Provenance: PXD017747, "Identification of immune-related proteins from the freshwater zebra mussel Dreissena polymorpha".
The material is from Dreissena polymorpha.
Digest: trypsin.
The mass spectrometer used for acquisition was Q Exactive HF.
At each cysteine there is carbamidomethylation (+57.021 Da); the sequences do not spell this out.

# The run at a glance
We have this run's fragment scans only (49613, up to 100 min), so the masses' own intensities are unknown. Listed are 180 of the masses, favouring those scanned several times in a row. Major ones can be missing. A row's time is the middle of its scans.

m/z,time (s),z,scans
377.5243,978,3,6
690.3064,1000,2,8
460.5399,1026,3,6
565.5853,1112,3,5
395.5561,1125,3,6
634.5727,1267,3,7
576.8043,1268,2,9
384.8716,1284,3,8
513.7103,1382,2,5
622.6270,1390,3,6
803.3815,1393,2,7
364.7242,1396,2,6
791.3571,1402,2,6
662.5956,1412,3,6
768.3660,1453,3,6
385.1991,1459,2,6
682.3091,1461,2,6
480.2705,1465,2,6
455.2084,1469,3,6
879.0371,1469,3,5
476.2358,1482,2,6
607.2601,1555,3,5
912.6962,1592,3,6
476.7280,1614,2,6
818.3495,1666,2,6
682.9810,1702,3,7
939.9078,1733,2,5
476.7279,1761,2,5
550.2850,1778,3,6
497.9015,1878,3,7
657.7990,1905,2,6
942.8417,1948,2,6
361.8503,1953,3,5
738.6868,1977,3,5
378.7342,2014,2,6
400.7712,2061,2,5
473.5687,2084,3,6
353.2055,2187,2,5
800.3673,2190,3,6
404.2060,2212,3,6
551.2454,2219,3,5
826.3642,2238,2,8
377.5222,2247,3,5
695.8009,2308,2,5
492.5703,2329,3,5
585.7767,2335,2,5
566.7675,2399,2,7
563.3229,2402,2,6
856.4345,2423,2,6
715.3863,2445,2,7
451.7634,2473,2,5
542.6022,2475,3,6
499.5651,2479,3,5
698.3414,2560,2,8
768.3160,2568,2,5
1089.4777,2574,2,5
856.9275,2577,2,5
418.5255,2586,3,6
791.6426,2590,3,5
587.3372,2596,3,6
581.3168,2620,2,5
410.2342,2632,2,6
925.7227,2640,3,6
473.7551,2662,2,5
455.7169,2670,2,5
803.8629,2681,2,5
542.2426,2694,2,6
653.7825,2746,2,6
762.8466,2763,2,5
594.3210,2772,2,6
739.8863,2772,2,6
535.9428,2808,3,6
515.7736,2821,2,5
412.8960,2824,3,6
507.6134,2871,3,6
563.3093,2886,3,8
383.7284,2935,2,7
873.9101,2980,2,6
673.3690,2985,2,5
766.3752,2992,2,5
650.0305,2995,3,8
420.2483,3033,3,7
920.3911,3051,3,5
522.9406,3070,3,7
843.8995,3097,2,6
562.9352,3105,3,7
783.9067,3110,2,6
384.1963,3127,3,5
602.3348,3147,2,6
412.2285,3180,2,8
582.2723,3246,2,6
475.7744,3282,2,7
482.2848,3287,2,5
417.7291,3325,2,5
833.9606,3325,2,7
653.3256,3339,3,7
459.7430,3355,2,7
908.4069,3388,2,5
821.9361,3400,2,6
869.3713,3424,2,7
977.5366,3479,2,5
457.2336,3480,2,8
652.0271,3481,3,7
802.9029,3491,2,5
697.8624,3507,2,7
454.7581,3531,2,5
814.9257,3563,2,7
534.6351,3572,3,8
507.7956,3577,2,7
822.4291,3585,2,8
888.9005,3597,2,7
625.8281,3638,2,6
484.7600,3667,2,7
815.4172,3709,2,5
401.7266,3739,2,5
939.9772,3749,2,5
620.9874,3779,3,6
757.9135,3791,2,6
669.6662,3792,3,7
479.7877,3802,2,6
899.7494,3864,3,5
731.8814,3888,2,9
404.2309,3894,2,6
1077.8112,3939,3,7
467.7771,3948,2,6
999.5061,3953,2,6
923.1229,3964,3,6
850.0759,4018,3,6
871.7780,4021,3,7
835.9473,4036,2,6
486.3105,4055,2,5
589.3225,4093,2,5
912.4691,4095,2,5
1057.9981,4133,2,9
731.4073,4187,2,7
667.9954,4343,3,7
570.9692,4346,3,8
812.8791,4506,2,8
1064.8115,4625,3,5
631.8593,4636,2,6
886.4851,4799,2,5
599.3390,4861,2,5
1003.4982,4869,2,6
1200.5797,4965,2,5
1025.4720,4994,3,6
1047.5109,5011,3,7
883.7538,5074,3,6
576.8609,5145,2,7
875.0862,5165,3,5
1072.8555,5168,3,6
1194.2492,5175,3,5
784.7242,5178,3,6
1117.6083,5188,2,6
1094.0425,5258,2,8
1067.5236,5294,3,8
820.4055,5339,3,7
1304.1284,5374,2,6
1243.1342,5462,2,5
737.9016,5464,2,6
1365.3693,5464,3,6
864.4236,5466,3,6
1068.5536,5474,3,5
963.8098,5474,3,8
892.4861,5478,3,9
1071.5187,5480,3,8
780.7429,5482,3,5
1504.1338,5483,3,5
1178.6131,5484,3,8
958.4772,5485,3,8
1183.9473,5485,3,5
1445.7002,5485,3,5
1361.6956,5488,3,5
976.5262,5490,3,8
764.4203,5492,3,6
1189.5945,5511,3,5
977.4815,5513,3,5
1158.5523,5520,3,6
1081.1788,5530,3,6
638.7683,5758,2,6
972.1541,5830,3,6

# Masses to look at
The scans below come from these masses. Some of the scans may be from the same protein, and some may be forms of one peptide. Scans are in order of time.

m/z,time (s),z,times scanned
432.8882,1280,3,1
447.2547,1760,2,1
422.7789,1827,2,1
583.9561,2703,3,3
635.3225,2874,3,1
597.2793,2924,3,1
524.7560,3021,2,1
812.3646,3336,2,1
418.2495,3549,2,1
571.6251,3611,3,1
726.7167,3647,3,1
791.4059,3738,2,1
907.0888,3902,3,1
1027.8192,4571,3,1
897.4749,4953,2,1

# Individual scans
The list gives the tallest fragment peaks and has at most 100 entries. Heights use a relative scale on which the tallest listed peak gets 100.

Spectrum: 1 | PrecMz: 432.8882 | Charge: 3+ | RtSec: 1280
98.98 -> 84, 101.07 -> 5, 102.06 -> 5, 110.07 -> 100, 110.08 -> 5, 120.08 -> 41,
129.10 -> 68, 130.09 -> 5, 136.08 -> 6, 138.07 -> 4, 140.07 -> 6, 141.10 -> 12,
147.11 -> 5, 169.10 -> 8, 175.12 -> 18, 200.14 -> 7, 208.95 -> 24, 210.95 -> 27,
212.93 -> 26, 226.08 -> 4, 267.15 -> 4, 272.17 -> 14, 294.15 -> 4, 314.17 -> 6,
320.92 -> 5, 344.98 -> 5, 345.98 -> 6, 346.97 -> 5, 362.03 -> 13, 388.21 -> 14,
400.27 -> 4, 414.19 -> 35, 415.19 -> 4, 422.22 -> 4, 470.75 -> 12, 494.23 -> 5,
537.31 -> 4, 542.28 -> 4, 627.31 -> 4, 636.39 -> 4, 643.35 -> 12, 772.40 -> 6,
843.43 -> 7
Sequence: QDLPAENEKPR - fairly confident
Source protein: Uncharacterized protein (DPMN_113168, A0A9D4KHY8)
Annotated peaks: 175.12 (y1), 272.17 (y2), 643.35 (y5), 470.75 (y8^2), 843.43 (y7), 772.40 (y6), 314.17 (y8^3), 102.06 (immonium E), 101.07 (a1), 226.08 (b2-H2O), 400.27 (y3), 422.22 (y7^2)

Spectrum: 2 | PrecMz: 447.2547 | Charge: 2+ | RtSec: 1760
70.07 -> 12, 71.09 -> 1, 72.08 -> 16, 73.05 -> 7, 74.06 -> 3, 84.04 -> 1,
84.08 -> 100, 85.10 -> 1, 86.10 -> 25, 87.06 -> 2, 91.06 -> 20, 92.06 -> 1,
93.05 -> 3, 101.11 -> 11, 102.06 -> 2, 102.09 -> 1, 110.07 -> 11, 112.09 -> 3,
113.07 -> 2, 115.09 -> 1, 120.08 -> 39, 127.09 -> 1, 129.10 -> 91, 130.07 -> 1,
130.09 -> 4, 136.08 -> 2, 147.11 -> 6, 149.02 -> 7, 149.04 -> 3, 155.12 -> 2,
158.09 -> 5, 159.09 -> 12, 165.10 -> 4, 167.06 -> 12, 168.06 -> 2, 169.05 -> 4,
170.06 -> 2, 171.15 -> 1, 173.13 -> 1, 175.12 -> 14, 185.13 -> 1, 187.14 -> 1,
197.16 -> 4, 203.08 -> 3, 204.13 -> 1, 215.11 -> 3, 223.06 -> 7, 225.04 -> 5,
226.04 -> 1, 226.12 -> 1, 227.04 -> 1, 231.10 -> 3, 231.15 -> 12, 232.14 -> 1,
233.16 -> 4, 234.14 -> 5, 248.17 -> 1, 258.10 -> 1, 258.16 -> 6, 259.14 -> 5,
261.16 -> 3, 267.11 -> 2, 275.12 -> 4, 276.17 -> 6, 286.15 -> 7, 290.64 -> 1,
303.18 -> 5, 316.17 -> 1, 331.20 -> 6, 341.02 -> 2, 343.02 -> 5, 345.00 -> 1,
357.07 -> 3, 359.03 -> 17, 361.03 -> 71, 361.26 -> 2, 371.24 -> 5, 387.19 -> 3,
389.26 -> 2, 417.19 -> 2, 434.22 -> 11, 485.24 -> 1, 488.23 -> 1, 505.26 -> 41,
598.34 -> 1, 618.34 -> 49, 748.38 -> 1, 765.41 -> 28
Sequence: KFIAMAGR - confident
Source protein: CAP N-terminal domain-containing protein (DPMN_070863, A0A9D3Z251)
Annotated peaks: 84.08 (immonium K-NH3), 618.34 (y6), 505.26 (y5), 120.08 (immonium F), 765.41 (y7), 86.10 (immonium L/I), 175.12 (y1), 434.22 (y4), 101.11 (a1), 286.15 (y3-NH3), 258.16 (b2-H2O), 276.17 (b2), 259.14 (b2-NH3), 371.24 (b3-H2O), 158.09 (y1-NH3), 303.18 (y3), 112.09 (immonium R-NH3), 215.11 (y2-NH3), 417.19 (y4-NH3), 361.26 (a3), 389.26 (b3), 316.17 (internal-IAM), 248.17 (a2), 488.23 (y5-NH3), 232.14 (y2), 748.38 (y7-NH3)

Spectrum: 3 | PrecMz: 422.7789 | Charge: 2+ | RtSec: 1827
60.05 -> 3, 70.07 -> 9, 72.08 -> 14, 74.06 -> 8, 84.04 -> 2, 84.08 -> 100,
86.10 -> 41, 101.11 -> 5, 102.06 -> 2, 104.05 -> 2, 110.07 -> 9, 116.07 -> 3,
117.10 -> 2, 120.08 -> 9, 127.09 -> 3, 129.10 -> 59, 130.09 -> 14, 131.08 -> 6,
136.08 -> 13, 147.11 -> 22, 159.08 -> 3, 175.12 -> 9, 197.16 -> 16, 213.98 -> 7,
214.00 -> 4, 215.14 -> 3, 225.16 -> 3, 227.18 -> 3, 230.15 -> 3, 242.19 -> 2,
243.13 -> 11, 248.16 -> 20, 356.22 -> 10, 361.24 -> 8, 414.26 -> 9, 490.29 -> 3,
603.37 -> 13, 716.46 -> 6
Sequence: KILELTK - confident
Source protein: Uncharacterized protein (DPMN_113168, A0A9D4KHY8)
Annotated peaks: 84.08 (immonium K-NH3), 129.10 (y1-H2O), 86.10 (immonium L/I), 147.11 (y1), 248.16 (y2), 130.09 (y1-NH3), 603.37 (y5), 356.22 (internal-ILE), 414.26 (precursor-NH3^2), 74.06 (immonium T), 361.24 (y3), 716.46 (y6), 101.11 (a1), 225.16 (b2-NH3), 490.29 (y4), 230.15 (y2-H2O), 242.19 (b2), 84.04 (immonium E-H2O), 102.06 (immonium E)

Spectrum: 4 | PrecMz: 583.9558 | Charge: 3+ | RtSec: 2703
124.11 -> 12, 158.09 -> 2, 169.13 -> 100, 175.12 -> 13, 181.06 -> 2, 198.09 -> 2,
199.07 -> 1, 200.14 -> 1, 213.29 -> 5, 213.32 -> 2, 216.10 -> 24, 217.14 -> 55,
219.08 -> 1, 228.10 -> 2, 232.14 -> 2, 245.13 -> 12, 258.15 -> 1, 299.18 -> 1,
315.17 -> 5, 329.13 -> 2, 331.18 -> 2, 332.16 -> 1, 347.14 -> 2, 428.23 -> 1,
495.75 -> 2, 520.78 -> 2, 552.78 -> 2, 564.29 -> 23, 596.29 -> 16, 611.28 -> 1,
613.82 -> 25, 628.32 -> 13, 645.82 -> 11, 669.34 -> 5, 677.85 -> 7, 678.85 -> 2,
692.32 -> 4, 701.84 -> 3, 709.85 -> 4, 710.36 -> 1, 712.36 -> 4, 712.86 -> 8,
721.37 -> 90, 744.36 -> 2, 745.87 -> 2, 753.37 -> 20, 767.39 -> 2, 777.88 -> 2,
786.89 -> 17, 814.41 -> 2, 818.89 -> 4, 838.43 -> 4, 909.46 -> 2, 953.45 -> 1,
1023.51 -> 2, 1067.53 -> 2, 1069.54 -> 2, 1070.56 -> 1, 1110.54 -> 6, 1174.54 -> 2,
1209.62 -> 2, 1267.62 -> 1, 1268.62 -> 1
Sequence: no peptide assigned

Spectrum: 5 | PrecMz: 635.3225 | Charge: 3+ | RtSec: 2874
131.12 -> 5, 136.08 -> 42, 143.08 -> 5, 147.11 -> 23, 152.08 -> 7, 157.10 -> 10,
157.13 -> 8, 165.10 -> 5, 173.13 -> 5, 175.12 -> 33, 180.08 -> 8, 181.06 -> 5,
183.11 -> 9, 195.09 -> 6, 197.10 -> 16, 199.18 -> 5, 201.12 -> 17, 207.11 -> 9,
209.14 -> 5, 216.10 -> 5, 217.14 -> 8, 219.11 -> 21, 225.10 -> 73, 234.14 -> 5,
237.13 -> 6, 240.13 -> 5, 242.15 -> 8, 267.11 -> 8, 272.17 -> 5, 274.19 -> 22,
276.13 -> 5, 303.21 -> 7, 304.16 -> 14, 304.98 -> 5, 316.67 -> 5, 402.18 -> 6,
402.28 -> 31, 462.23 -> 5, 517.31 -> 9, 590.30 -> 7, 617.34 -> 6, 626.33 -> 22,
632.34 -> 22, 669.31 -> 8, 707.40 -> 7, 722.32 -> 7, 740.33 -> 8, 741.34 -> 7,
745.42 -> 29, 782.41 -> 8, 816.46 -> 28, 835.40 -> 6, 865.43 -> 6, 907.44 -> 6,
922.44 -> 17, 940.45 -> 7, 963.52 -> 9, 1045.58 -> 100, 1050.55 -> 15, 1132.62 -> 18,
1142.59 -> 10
Sequence: SQTGHGTAISFALDDVRK as its M+1 isotope - fairly confident
Source protein: C3/C5 convertase (DPMN_153623, A0A9D4J8F0)
Annotated peaks: 402.28 (y3), 745.42 (y6), 816.46 (y7), 147.11 (y1), 632.34 (y5), 922.44 (b10-H2O), 1050.55 (y9), 963.52 (y8), 517.31 (y4), 740.33 (b8), 722.32 (b8-H2O), 303.21 (y2), 940.45 (b10), 835.40 (b9-H2O), 216.10 (b2), 316.67 (y5^2)

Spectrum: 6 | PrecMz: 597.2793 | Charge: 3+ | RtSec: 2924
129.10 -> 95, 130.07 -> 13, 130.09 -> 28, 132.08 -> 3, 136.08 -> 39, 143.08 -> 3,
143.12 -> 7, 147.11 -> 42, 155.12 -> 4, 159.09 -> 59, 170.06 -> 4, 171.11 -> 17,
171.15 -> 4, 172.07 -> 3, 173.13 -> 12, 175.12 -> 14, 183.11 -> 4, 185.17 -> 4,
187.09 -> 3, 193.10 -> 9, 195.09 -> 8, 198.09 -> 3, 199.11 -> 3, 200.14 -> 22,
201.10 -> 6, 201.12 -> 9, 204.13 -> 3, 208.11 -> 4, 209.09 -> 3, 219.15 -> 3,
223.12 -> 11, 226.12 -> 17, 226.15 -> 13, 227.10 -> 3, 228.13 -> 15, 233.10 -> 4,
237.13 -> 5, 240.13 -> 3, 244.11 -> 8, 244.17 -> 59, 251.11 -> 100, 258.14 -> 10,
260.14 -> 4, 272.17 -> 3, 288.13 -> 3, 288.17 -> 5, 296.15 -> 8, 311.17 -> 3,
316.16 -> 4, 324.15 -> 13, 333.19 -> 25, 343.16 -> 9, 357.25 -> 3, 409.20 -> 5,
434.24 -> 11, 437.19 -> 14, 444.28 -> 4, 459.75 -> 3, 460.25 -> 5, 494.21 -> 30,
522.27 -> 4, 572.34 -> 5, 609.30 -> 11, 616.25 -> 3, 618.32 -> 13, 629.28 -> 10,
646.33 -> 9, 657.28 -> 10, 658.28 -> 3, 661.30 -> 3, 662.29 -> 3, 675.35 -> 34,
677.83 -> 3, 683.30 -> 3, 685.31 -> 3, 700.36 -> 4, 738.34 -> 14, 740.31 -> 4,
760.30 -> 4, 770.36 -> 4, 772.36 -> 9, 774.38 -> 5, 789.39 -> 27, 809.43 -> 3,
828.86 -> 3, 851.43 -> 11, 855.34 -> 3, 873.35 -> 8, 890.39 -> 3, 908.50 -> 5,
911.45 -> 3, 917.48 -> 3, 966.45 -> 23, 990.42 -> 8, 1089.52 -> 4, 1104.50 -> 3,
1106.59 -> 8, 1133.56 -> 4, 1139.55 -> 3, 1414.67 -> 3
Sequence: [Acetyl]-AHWGYTDKNGPSTWK - confident
Source protein: Carbonic anhydrase (DPMN_170993, A0A9D4DYE4)
Annotated peaks: 251.11 (b2), 129.10 (y1-H2O), 159.09 (immonium W), 147.11 (y1), 136.08 (immonium Y), 675.35 (y6), 494.21 (b4), 130.09 (y1-NH3), 789.39 (y7), 333.19 (y2), 437.19 (b3), 618.32 (y5), 324.15 (internal-HW), 223.12 (a2), 434.24 (y3), 657.28 (b5), 629.28 (a5), 343.16 (internal-GPST), 772.36 (y7-NH3), 296.15 (internal-HW-CO), 244.11 (internal-WG), 873.35 (b7), 409.20 (a3), 316.16 (y2-NH3), 770.36 (y13^2), 740.31 (b6-H2O), 233.10 (b2-H2O), 260.14 (internal-TW-CO), 1133.56 (y10), 917.48 (y8), 855.34 (b7-H2O), 288.13 (internal-TW)

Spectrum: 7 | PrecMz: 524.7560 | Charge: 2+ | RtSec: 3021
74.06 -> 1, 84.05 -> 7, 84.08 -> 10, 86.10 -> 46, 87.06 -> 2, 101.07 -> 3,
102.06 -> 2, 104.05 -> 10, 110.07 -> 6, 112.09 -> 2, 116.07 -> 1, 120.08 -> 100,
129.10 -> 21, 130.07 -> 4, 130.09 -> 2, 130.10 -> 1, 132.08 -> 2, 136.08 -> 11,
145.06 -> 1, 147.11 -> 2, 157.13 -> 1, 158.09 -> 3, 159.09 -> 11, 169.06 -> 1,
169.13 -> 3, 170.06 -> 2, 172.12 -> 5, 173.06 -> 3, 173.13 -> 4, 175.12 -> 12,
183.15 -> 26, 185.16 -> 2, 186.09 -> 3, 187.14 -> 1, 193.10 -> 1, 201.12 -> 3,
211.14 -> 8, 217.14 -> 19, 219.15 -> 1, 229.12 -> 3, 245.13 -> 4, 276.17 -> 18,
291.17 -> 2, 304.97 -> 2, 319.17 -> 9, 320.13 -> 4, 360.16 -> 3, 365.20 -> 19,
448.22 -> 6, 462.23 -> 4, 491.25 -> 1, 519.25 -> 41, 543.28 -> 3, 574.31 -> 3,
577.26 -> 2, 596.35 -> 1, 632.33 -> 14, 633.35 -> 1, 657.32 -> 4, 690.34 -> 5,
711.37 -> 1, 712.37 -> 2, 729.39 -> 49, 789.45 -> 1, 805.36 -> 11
Sequence: DGFPIAEGSR - confident
Source protein: Carbonic anhydrase (DPMN_170993, A0A9D4DYE4)
Annotated peaks: 120.08 (immonium F), 729.39 (y7), 86.10 (immonium L/I), 519.25 (y5), 183.15 (internal-PI-CO), 365.20 (y7^2), 632.33 (y6), 175.12 (y1), 319.17 (y3), 211.14 (internal-PI), 84.05 (immonium E-H2O), 448.22 (y4), 245.13 (internal-FP), 320.13 (b3), 158.09 (y1-NH3), 173.06 (b2), 102.06 (immonium E), 712.37 (y7-NH3), 112.09 (immonium R-NH3), 711.37 (y7-H2O), 145.06 (a2)

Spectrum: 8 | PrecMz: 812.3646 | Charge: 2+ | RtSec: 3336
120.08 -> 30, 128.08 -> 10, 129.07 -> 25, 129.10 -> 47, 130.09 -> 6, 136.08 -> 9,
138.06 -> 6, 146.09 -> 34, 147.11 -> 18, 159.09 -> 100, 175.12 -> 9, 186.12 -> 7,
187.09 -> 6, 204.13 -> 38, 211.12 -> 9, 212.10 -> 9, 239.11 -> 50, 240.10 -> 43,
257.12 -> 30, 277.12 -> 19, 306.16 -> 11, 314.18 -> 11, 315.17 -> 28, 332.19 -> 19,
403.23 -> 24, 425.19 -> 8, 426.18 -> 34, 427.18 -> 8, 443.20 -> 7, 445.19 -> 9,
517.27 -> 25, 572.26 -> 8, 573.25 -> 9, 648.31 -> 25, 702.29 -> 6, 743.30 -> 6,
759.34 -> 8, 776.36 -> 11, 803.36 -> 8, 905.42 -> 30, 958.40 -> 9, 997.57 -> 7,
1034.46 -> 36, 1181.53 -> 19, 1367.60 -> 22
Sequence: QQWFEEQMNAQGK - confident
Source protein: Uncharacterized protein (DPMN_113168, A0A9D4KHY8)
Annotated peaks: 159.09 (immonium W), 239.11 (b2-H2O), 129.10 (y1-H2O), 240.10 (b2-NH3), 204.13 (y2), 1034.46 (y9), 426.18 (b3-NH3), 257.12 (b2), 905.42 (y8), 120.08 (immonium F), 315.17 (y3-NH3), 648.31 (y6), 517.27 (y5), 403.23 (y4), 1367.60 (y11), 332.19 (y3), 1181.53 (y10), 277.12 (internal-FE), 147.11 (y1), 776.36 (y7), 314.18 (y3-H2O), 445.19 (internal-QMNA), 958.40 (b7-H2O), 573.25 (b4-NH3), 803.36 (precursor-H2O^2), 759.34 (y7-NH3), 425.19 (b3-H2O), 572.26 (b4-H2O), 443.20 (b3), 186.12 (y2-H2O), 130.09 (y1-NH3), 702.29 (b5-NH3)

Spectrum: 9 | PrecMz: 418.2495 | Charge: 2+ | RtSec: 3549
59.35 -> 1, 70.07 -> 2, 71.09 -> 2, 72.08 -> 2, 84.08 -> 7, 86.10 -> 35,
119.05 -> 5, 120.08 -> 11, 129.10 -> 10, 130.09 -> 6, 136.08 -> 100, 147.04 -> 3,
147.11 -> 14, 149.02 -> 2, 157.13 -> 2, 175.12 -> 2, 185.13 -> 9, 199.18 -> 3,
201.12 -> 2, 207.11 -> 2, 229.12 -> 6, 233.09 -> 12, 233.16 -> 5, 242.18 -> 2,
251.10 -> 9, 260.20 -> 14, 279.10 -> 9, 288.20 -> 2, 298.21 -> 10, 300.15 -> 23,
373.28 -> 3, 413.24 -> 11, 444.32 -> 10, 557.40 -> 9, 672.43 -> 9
Sequence: YDIALIK - tentative; alternatively YDLALLK - tentative
Mass alone cannot separate the I and L versions.
Source protein: C3/C5 convertase (DPMN_153623, A0A9D4J8F0)
Annotated peaks, assuming the first: 136.08 (immonium Y), 86.10 (immonium L/I), 300.15 (internal-DIA), 260.20 (y2), 147.11 (y1), 413.24 (internal-DIAL), 129.10 (y1-H2O), 444.32 (y4), 298.21 (internal-IAL), 185.13 (internal-IA), 251.10 (a2), 279.10 (b2), 557.40 (y5), 672.43 (y6), 84.08 (immonium K-NH3), 130.09 (y1-NH3), 229.12 (internal-DI), 373.28 (y3), 201.12 (internal-DI-CO), 157.13 (internal-IA-CO), 242.18 (y2-H2O)

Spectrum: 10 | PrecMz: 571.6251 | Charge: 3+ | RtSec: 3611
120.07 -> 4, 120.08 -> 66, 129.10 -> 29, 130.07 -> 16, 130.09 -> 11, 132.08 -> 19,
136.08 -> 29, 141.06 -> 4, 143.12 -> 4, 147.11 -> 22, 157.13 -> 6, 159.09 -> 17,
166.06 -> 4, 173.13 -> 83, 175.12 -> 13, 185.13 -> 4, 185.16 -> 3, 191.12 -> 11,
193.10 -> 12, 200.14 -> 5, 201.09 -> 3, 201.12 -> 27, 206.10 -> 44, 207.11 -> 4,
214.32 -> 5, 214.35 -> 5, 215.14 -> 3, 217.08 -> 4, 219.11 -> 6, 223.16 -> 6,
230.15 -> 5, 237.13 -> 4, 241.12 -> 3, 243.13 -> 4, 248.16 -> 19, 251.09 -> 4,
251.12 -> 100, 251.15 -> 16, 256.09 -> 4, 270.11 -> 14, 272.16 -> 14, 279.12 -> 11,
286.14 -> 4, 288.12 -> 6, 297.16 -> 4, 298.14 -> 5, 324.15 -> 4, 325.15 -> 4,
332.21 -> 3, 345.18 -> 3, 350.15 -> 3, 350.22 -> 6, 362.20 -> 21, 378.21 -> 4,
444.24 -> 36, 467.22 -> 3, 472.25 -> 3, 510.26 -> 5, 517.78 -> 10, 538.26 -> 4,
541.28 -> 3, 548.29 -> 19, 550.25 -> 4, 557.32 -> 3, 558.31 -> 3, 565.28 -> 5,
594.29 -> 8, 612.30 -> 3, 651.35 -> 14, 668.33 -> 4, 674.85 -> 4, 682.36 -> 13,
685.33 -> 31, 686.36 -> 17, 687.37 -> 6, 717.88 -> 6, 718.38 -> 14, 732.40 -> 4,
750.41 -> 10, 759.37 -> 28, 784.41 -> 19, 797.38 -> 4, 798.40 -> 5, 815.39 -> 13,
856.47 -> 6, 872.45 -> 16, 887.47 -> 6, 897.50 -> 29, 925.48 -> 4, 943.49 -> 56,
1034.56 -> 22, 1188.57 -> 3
Sequence: MFASELHLVHWNTK - confident
Source protein: Carbonic anhydrase (DPMN_170993, A0A9D4DYE4)
Annotated peaks: 251.12 (a2), 120.08 (immonium F), 685.33 (y5), 129.10 (y1-H2O), 897.50 (y7), 147.11 (y1), 1034.56 (y8), 362.20 (y3), 248.16 (y2), 548.29 (y4), 784.41 (y6), 159.09 (immonium W), 270.11 (internal-ASE-H2O), 682.36 (y11^2), 130.09 (y1-NH3), 279.12 (b2), 517.78 (y8^2), 350.22 (internal-HLV), 288.12 (internal-ASE), 717.88 (y12^2), 230.15 (y2-H2O), 345.18 (y3-NH3), 467.22 (internal-SELH), 350.15 (b3)

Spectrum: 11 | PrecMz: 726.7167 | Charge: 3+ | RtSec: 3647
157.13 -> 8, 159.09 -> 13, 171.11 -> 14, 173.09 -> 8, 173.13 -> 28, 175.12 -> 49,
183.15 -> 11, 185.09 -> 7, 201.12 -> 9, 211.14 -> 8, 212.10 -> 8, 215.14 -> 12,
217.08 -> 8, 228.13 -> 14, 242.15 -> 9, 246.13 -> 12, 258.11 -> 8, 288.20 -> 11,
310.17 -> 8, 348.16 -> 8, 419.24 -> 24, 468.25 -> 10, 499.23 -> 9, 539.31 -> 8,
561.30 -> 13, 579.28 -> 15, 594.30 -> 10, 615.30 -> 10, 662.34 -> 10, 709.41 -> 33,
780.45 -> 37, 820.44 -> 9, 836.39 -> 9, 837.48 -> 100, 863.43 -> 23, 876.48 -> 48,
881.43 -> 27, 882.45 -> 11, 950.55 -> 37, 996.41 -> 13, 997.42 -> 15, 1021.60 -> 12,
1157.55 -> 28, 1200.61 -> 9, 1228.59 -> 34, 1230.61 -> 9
Sequence: EAQERPVAFEALGAGLQHVR - fairly confident
Source protein: Uncharacterized protein (DPMN_113168, A0A9D4KHY8)
Annotated peaks: 837.48 (y8), 175.12 (y1), 950.55 (y9), 780.45 (y7), 1228.59 (b11), 709.41 (y6), 1157.55 (b10), 881.43 (b8), 419.24 (y8^2), 863.43 (b8-H2O), 579.28 (b10^2), 171.11 (internal-VA), 1021.60 (y10), 662.34 (b12-H2O^2), 242.15 (internal-LQ), 539.31 (y4), 173.09 (a2), 258.11 (internal-QE)

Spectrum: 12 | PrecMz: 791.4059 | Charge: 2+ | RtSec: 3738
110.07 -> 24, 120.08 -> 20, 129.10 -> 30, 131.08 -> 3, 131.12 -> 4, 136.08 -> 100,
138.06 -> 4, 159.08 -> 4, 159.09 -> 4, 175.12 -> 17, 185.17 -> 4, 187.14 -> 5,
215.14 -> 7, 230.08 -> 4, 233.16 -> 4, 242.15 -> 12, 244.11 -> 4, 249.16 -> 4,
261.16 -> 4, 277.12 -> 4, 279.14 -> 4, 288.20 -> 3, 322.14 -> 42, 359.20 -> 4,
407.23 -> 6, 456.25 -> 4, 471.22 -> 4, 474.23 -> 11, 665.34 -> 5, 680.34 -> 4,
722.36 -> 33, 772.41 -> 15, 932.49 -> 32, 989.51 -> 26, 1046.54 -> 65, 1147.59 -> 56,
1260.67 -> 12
Sequence: TGYLTGGPLGSQQFR - confident
Source protein: a variant or close relative of Carbonic anhydrase (DPMN_170993, A0A9D4DYE4)
Annotated peaks: 136.08 (immonium Y), 1046.54 (y10), 1147.59 (y11), 322.14 (b3), 722.36 (y6), 932.49 (y8), 989.51 (y9), 120.08 (immonium F), 175.12 (y1), 1260.67 (y12), 215.14 (internal-LT), 187.14 (internal-LT-CO), 665.34 (y5), 159.08 (b2), 131.08 (a2)

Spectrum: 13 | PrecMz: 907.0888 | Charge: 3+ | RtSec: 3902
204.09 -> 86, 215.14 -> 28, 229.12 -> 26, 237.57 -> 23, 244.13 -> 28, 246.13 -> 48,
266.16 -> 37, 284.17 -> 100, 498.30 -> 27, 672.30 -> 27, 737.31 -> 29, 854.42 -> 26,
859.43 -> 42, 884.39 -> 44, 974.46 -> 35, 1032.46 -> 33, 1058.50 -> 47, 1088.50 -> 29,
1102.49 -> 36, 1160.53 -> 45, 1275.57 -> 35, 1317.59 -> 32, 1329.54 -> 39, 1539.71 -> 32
Sequence: IDDQQHFFAVDKDWDMTETIHK - fairly confident
Source protein: C3/C5 convertase (DPMN_153623, A0A9D4J8F0)
Annotated peaks: 284.17 (y2), 1160.53 (y9), 884.39 (b7), 859.43 (y7), 266.16 (y2-H2O), 1102.49 (b9), 974.46 (y8), 1275.57 (y10), 737.31 (b6), 215.14 (internal-TI), 498.30 (y4), 229.12 (b2)

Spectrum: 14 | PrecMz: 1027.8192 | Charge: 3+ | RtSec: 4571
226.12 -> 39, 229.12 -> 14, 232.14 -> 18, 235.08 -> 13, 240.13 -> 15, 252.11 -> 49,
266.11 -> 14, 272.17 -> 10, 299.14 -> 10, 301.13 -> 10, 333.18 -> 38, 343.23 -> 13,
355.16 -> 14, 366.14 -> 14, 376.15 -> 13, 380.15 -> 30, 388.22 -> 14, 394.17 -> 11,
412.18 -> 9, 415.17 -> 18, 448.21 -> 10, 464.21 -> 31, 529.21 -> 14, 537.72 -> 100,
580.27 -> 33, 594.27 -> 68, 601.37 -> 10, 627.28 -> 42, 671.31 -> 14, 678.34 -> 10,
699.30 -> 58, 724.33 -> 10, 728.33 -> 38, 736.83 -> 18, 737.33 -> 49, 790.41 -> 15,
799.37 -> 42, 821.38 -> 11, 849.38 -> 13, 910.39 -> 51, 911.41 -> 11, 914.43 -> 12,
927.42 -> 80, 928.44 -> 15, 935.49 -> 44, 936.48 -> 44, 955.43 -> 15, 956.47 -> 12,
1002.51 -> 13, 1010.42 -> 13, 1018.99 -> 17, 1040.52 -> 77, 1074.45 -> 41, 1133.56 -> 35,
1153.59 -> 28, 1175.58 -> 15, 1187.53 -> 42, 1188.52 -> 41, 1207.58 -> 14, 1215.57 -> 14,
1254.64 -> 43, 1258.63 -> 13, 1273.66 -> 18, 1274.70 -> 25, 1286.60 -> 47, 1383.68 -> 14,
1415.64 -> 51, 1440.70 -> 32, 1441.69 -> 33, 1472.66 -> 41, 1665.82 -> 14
Sequence: NHYFHPYDIVEGPAGETLIQATYMGEK as its M+1 isotope - confident
Source protein: Uncharacterized protein (DPMN_113168, A0A9D4KHY8)
Annotated peaks: 537.72 (b8^2), 927.42 (y8), 1040.52 (y9), 594.27 (b9^2), 699.30 (b5), 1415.64 (b11), 910.39 (y8-NH3), 252.11 (b2), 737.33 (b12^2 iso1), 1286.60 (b10), 1254.64 (y11), 799.37 (y7), 627.28 (y5), 1187.53 (b9), 1472.66 (b12), 1074.45 (b8), 226.12 (internal-GPA), 728.33 (y6), 333.18 (y3), 1440.70 (y13), 464.21 (y4), 1153.59 (y10), 736.83 (b12^2), 415.17 (b3), 955.43 (b17-H2O^2), 1383.68 (y12), 355.16 (internal-EGPA), 1665.82 (y16), 229.12 (internal-DI), 529.21 (b8-NH3^2), 671.31 (a5), 235.08 (b2-NH3), 376.15 (internal-PYD), 849.38 (b15^2), 301.13 (internal-HY)

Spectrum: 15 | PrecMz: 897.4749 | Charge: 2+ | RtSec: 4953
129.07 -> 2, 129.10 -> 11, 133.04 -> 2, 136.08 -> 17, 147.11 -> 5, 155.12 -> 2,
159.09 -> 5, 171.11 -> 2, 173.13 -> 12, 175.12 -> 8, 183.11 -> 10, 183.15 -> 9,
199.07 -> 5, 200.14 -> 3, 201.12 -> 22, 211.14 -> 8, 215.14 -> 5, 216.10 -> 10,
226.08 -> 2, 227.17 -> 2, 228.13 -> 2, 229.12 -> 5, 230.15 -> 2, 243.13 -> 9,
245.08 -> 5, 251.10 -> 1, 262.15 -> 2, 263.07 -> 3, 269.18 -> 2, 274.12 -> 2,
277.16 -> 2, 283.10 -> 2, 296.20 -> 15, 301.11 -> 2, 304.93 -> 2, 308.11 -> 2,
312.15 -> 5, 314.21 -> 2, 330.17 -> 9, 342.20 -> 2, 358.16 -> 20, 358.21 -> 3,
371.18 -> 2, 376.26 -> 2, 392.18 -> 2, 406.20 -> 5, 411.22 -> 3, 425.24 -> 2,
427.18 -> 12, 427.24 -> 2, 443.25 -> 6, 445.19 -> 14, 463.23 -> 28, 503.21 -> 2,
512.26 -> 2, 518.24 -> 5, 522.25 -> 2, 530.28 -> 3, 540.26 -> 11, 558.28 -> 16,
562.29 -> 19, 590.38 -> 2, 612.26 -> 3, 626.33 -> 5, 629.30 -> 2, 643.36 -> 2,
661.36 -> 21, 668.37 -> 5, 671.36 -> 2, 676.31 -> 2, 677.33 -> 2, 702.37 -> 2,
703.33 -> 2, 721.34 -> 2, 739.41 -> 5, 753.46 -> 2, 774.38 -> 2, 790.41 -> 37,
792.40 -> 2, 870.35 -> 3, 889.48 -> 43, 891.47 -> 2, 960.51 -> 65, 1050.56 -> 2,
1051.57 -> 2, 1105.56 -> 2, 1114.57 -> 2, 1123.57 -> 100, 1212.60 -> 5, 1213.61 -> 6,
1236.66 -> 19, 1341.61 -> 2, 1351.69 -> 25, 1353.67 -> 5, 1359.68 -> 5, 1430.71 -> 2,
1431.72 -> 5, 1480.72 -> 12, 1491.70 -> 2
Sequence: LSLEDIYAVEVVGGSSR - fairly confident
Source protein: Uncharacterized protein (DPMN_113168, A0A9D4KHY8)
Annotated peaks: 1123.57 (y11), 960.51 (y10), 889.48 (y9), 790.41 (y8), 463.23 (y5), 1351.69 (y13), 201.12 (b2), 661.36 (y7), 358.16 (internal-LED), 562.29 (y6), 1236.66 (y12), 136.08 (immonium Y), 558.28 (b5), 296.20 (b3-H2O), 445.19 (internal-SLED), 173.13 (a2), 1480.72 (y14), 540.26 (b5-H2O), 183.11 (b2-H2O), 243.13 (internal-LE), 330.17 (internal-SLE), 175.12 (y1), 443.25 (b4), 406.20 (y4), 312.15 (internal-SLE-H2O), 229.12 (internal-DI), 215.14 (internal-LE-CO), 245.08 (internal-ED), 530.28 (a5), 425.24 (b4-H2O), 262.15 (y2), 314.21 (b3), 277.16 (internal-IY), 671.36 (b6), 171.11 (internal-AV), 392.18 (internal-DIY), 1105.56 (y11-H2O)

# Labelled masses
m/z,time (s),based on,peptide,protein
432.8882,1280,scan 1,QDLPAENEKPR,Uncharacterized protein (A0A9D4KHY8)
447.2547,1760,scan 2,KFIAMAGR,CAP N-terminal domain-containing protein (A0A9D3Z251)
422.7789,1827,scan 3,KILELTK,Uncharacterized protein (A0A9D4KHY8)
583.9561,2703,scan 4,unlabelled,-
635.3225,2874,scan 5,SQTGHGTAISFALDDVRK as its M+1 isotope,C3/C5 convertase (A0A9D4J8F0)
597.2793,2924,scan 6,[Acetyl]-AHWGYTDKNGPSTWK,Carbonic anhydrase (A0A9D4DYE4)
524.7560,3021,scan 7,DGFPIAEGSR,Carbonic anhydrase (A0A9D4DYE4)
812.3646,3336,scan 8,QQWFEEQMNAQGK,Uncharacterized protein (A0A9D4KHY8)
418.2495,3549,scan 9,YDIALIK (I or L uncertain),C3/C5 convertase (A0A9D4J8F0)
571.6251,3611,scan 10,MFASELHLVHWNTK,Carbonic anhydrase (A0A9D4DYE4)
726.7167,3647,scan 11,EAQERPVAFEALGAGLQHVR,Uncharacterized protein (A0A9D4KHY8)
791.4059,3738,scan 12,TGYLTGGPLGSQQFR,a variant or close relative of Carbonic anhydrase (A0A9D4DYE4)
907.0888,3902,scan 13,IDDQQHFFAVDKDWDMTETIHK,C3/C5 convertase (A0A9D4J8F0)
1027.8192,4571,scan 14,NHYFHPYDIVEGPAGETLIQATYMGEK as its M+1 isotope,Uncharacterized protein (A0A9D4KHY8)
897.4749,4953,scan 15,LSLEDIYAVEVVGGSSR,Uncharacterized protein (A0A9D4KHY8)

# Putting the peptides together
- Scans 1, 3, 8, 11, 14 and 15: 6 peptides of Uncharacterized protein (DPMN_113168, A0A9D4KHY8). These scans cover residues 85-111, 188-198, 325-348, 706-725 and 757-769 of its 855 residues.
- Scans 5, 9 and 13: 3 peptides of C3/C5 convertase (DPMN_153623, A0A9D4J8F0). These scans cover residues 539-556, 626-647 and 764-770 of its 933 residues.
- Scans 6, 7, 10 and 12: 4 peptides of Carbonic anhydrase (DPMN_170993, A0A9D4DYE4) or of its close relatives.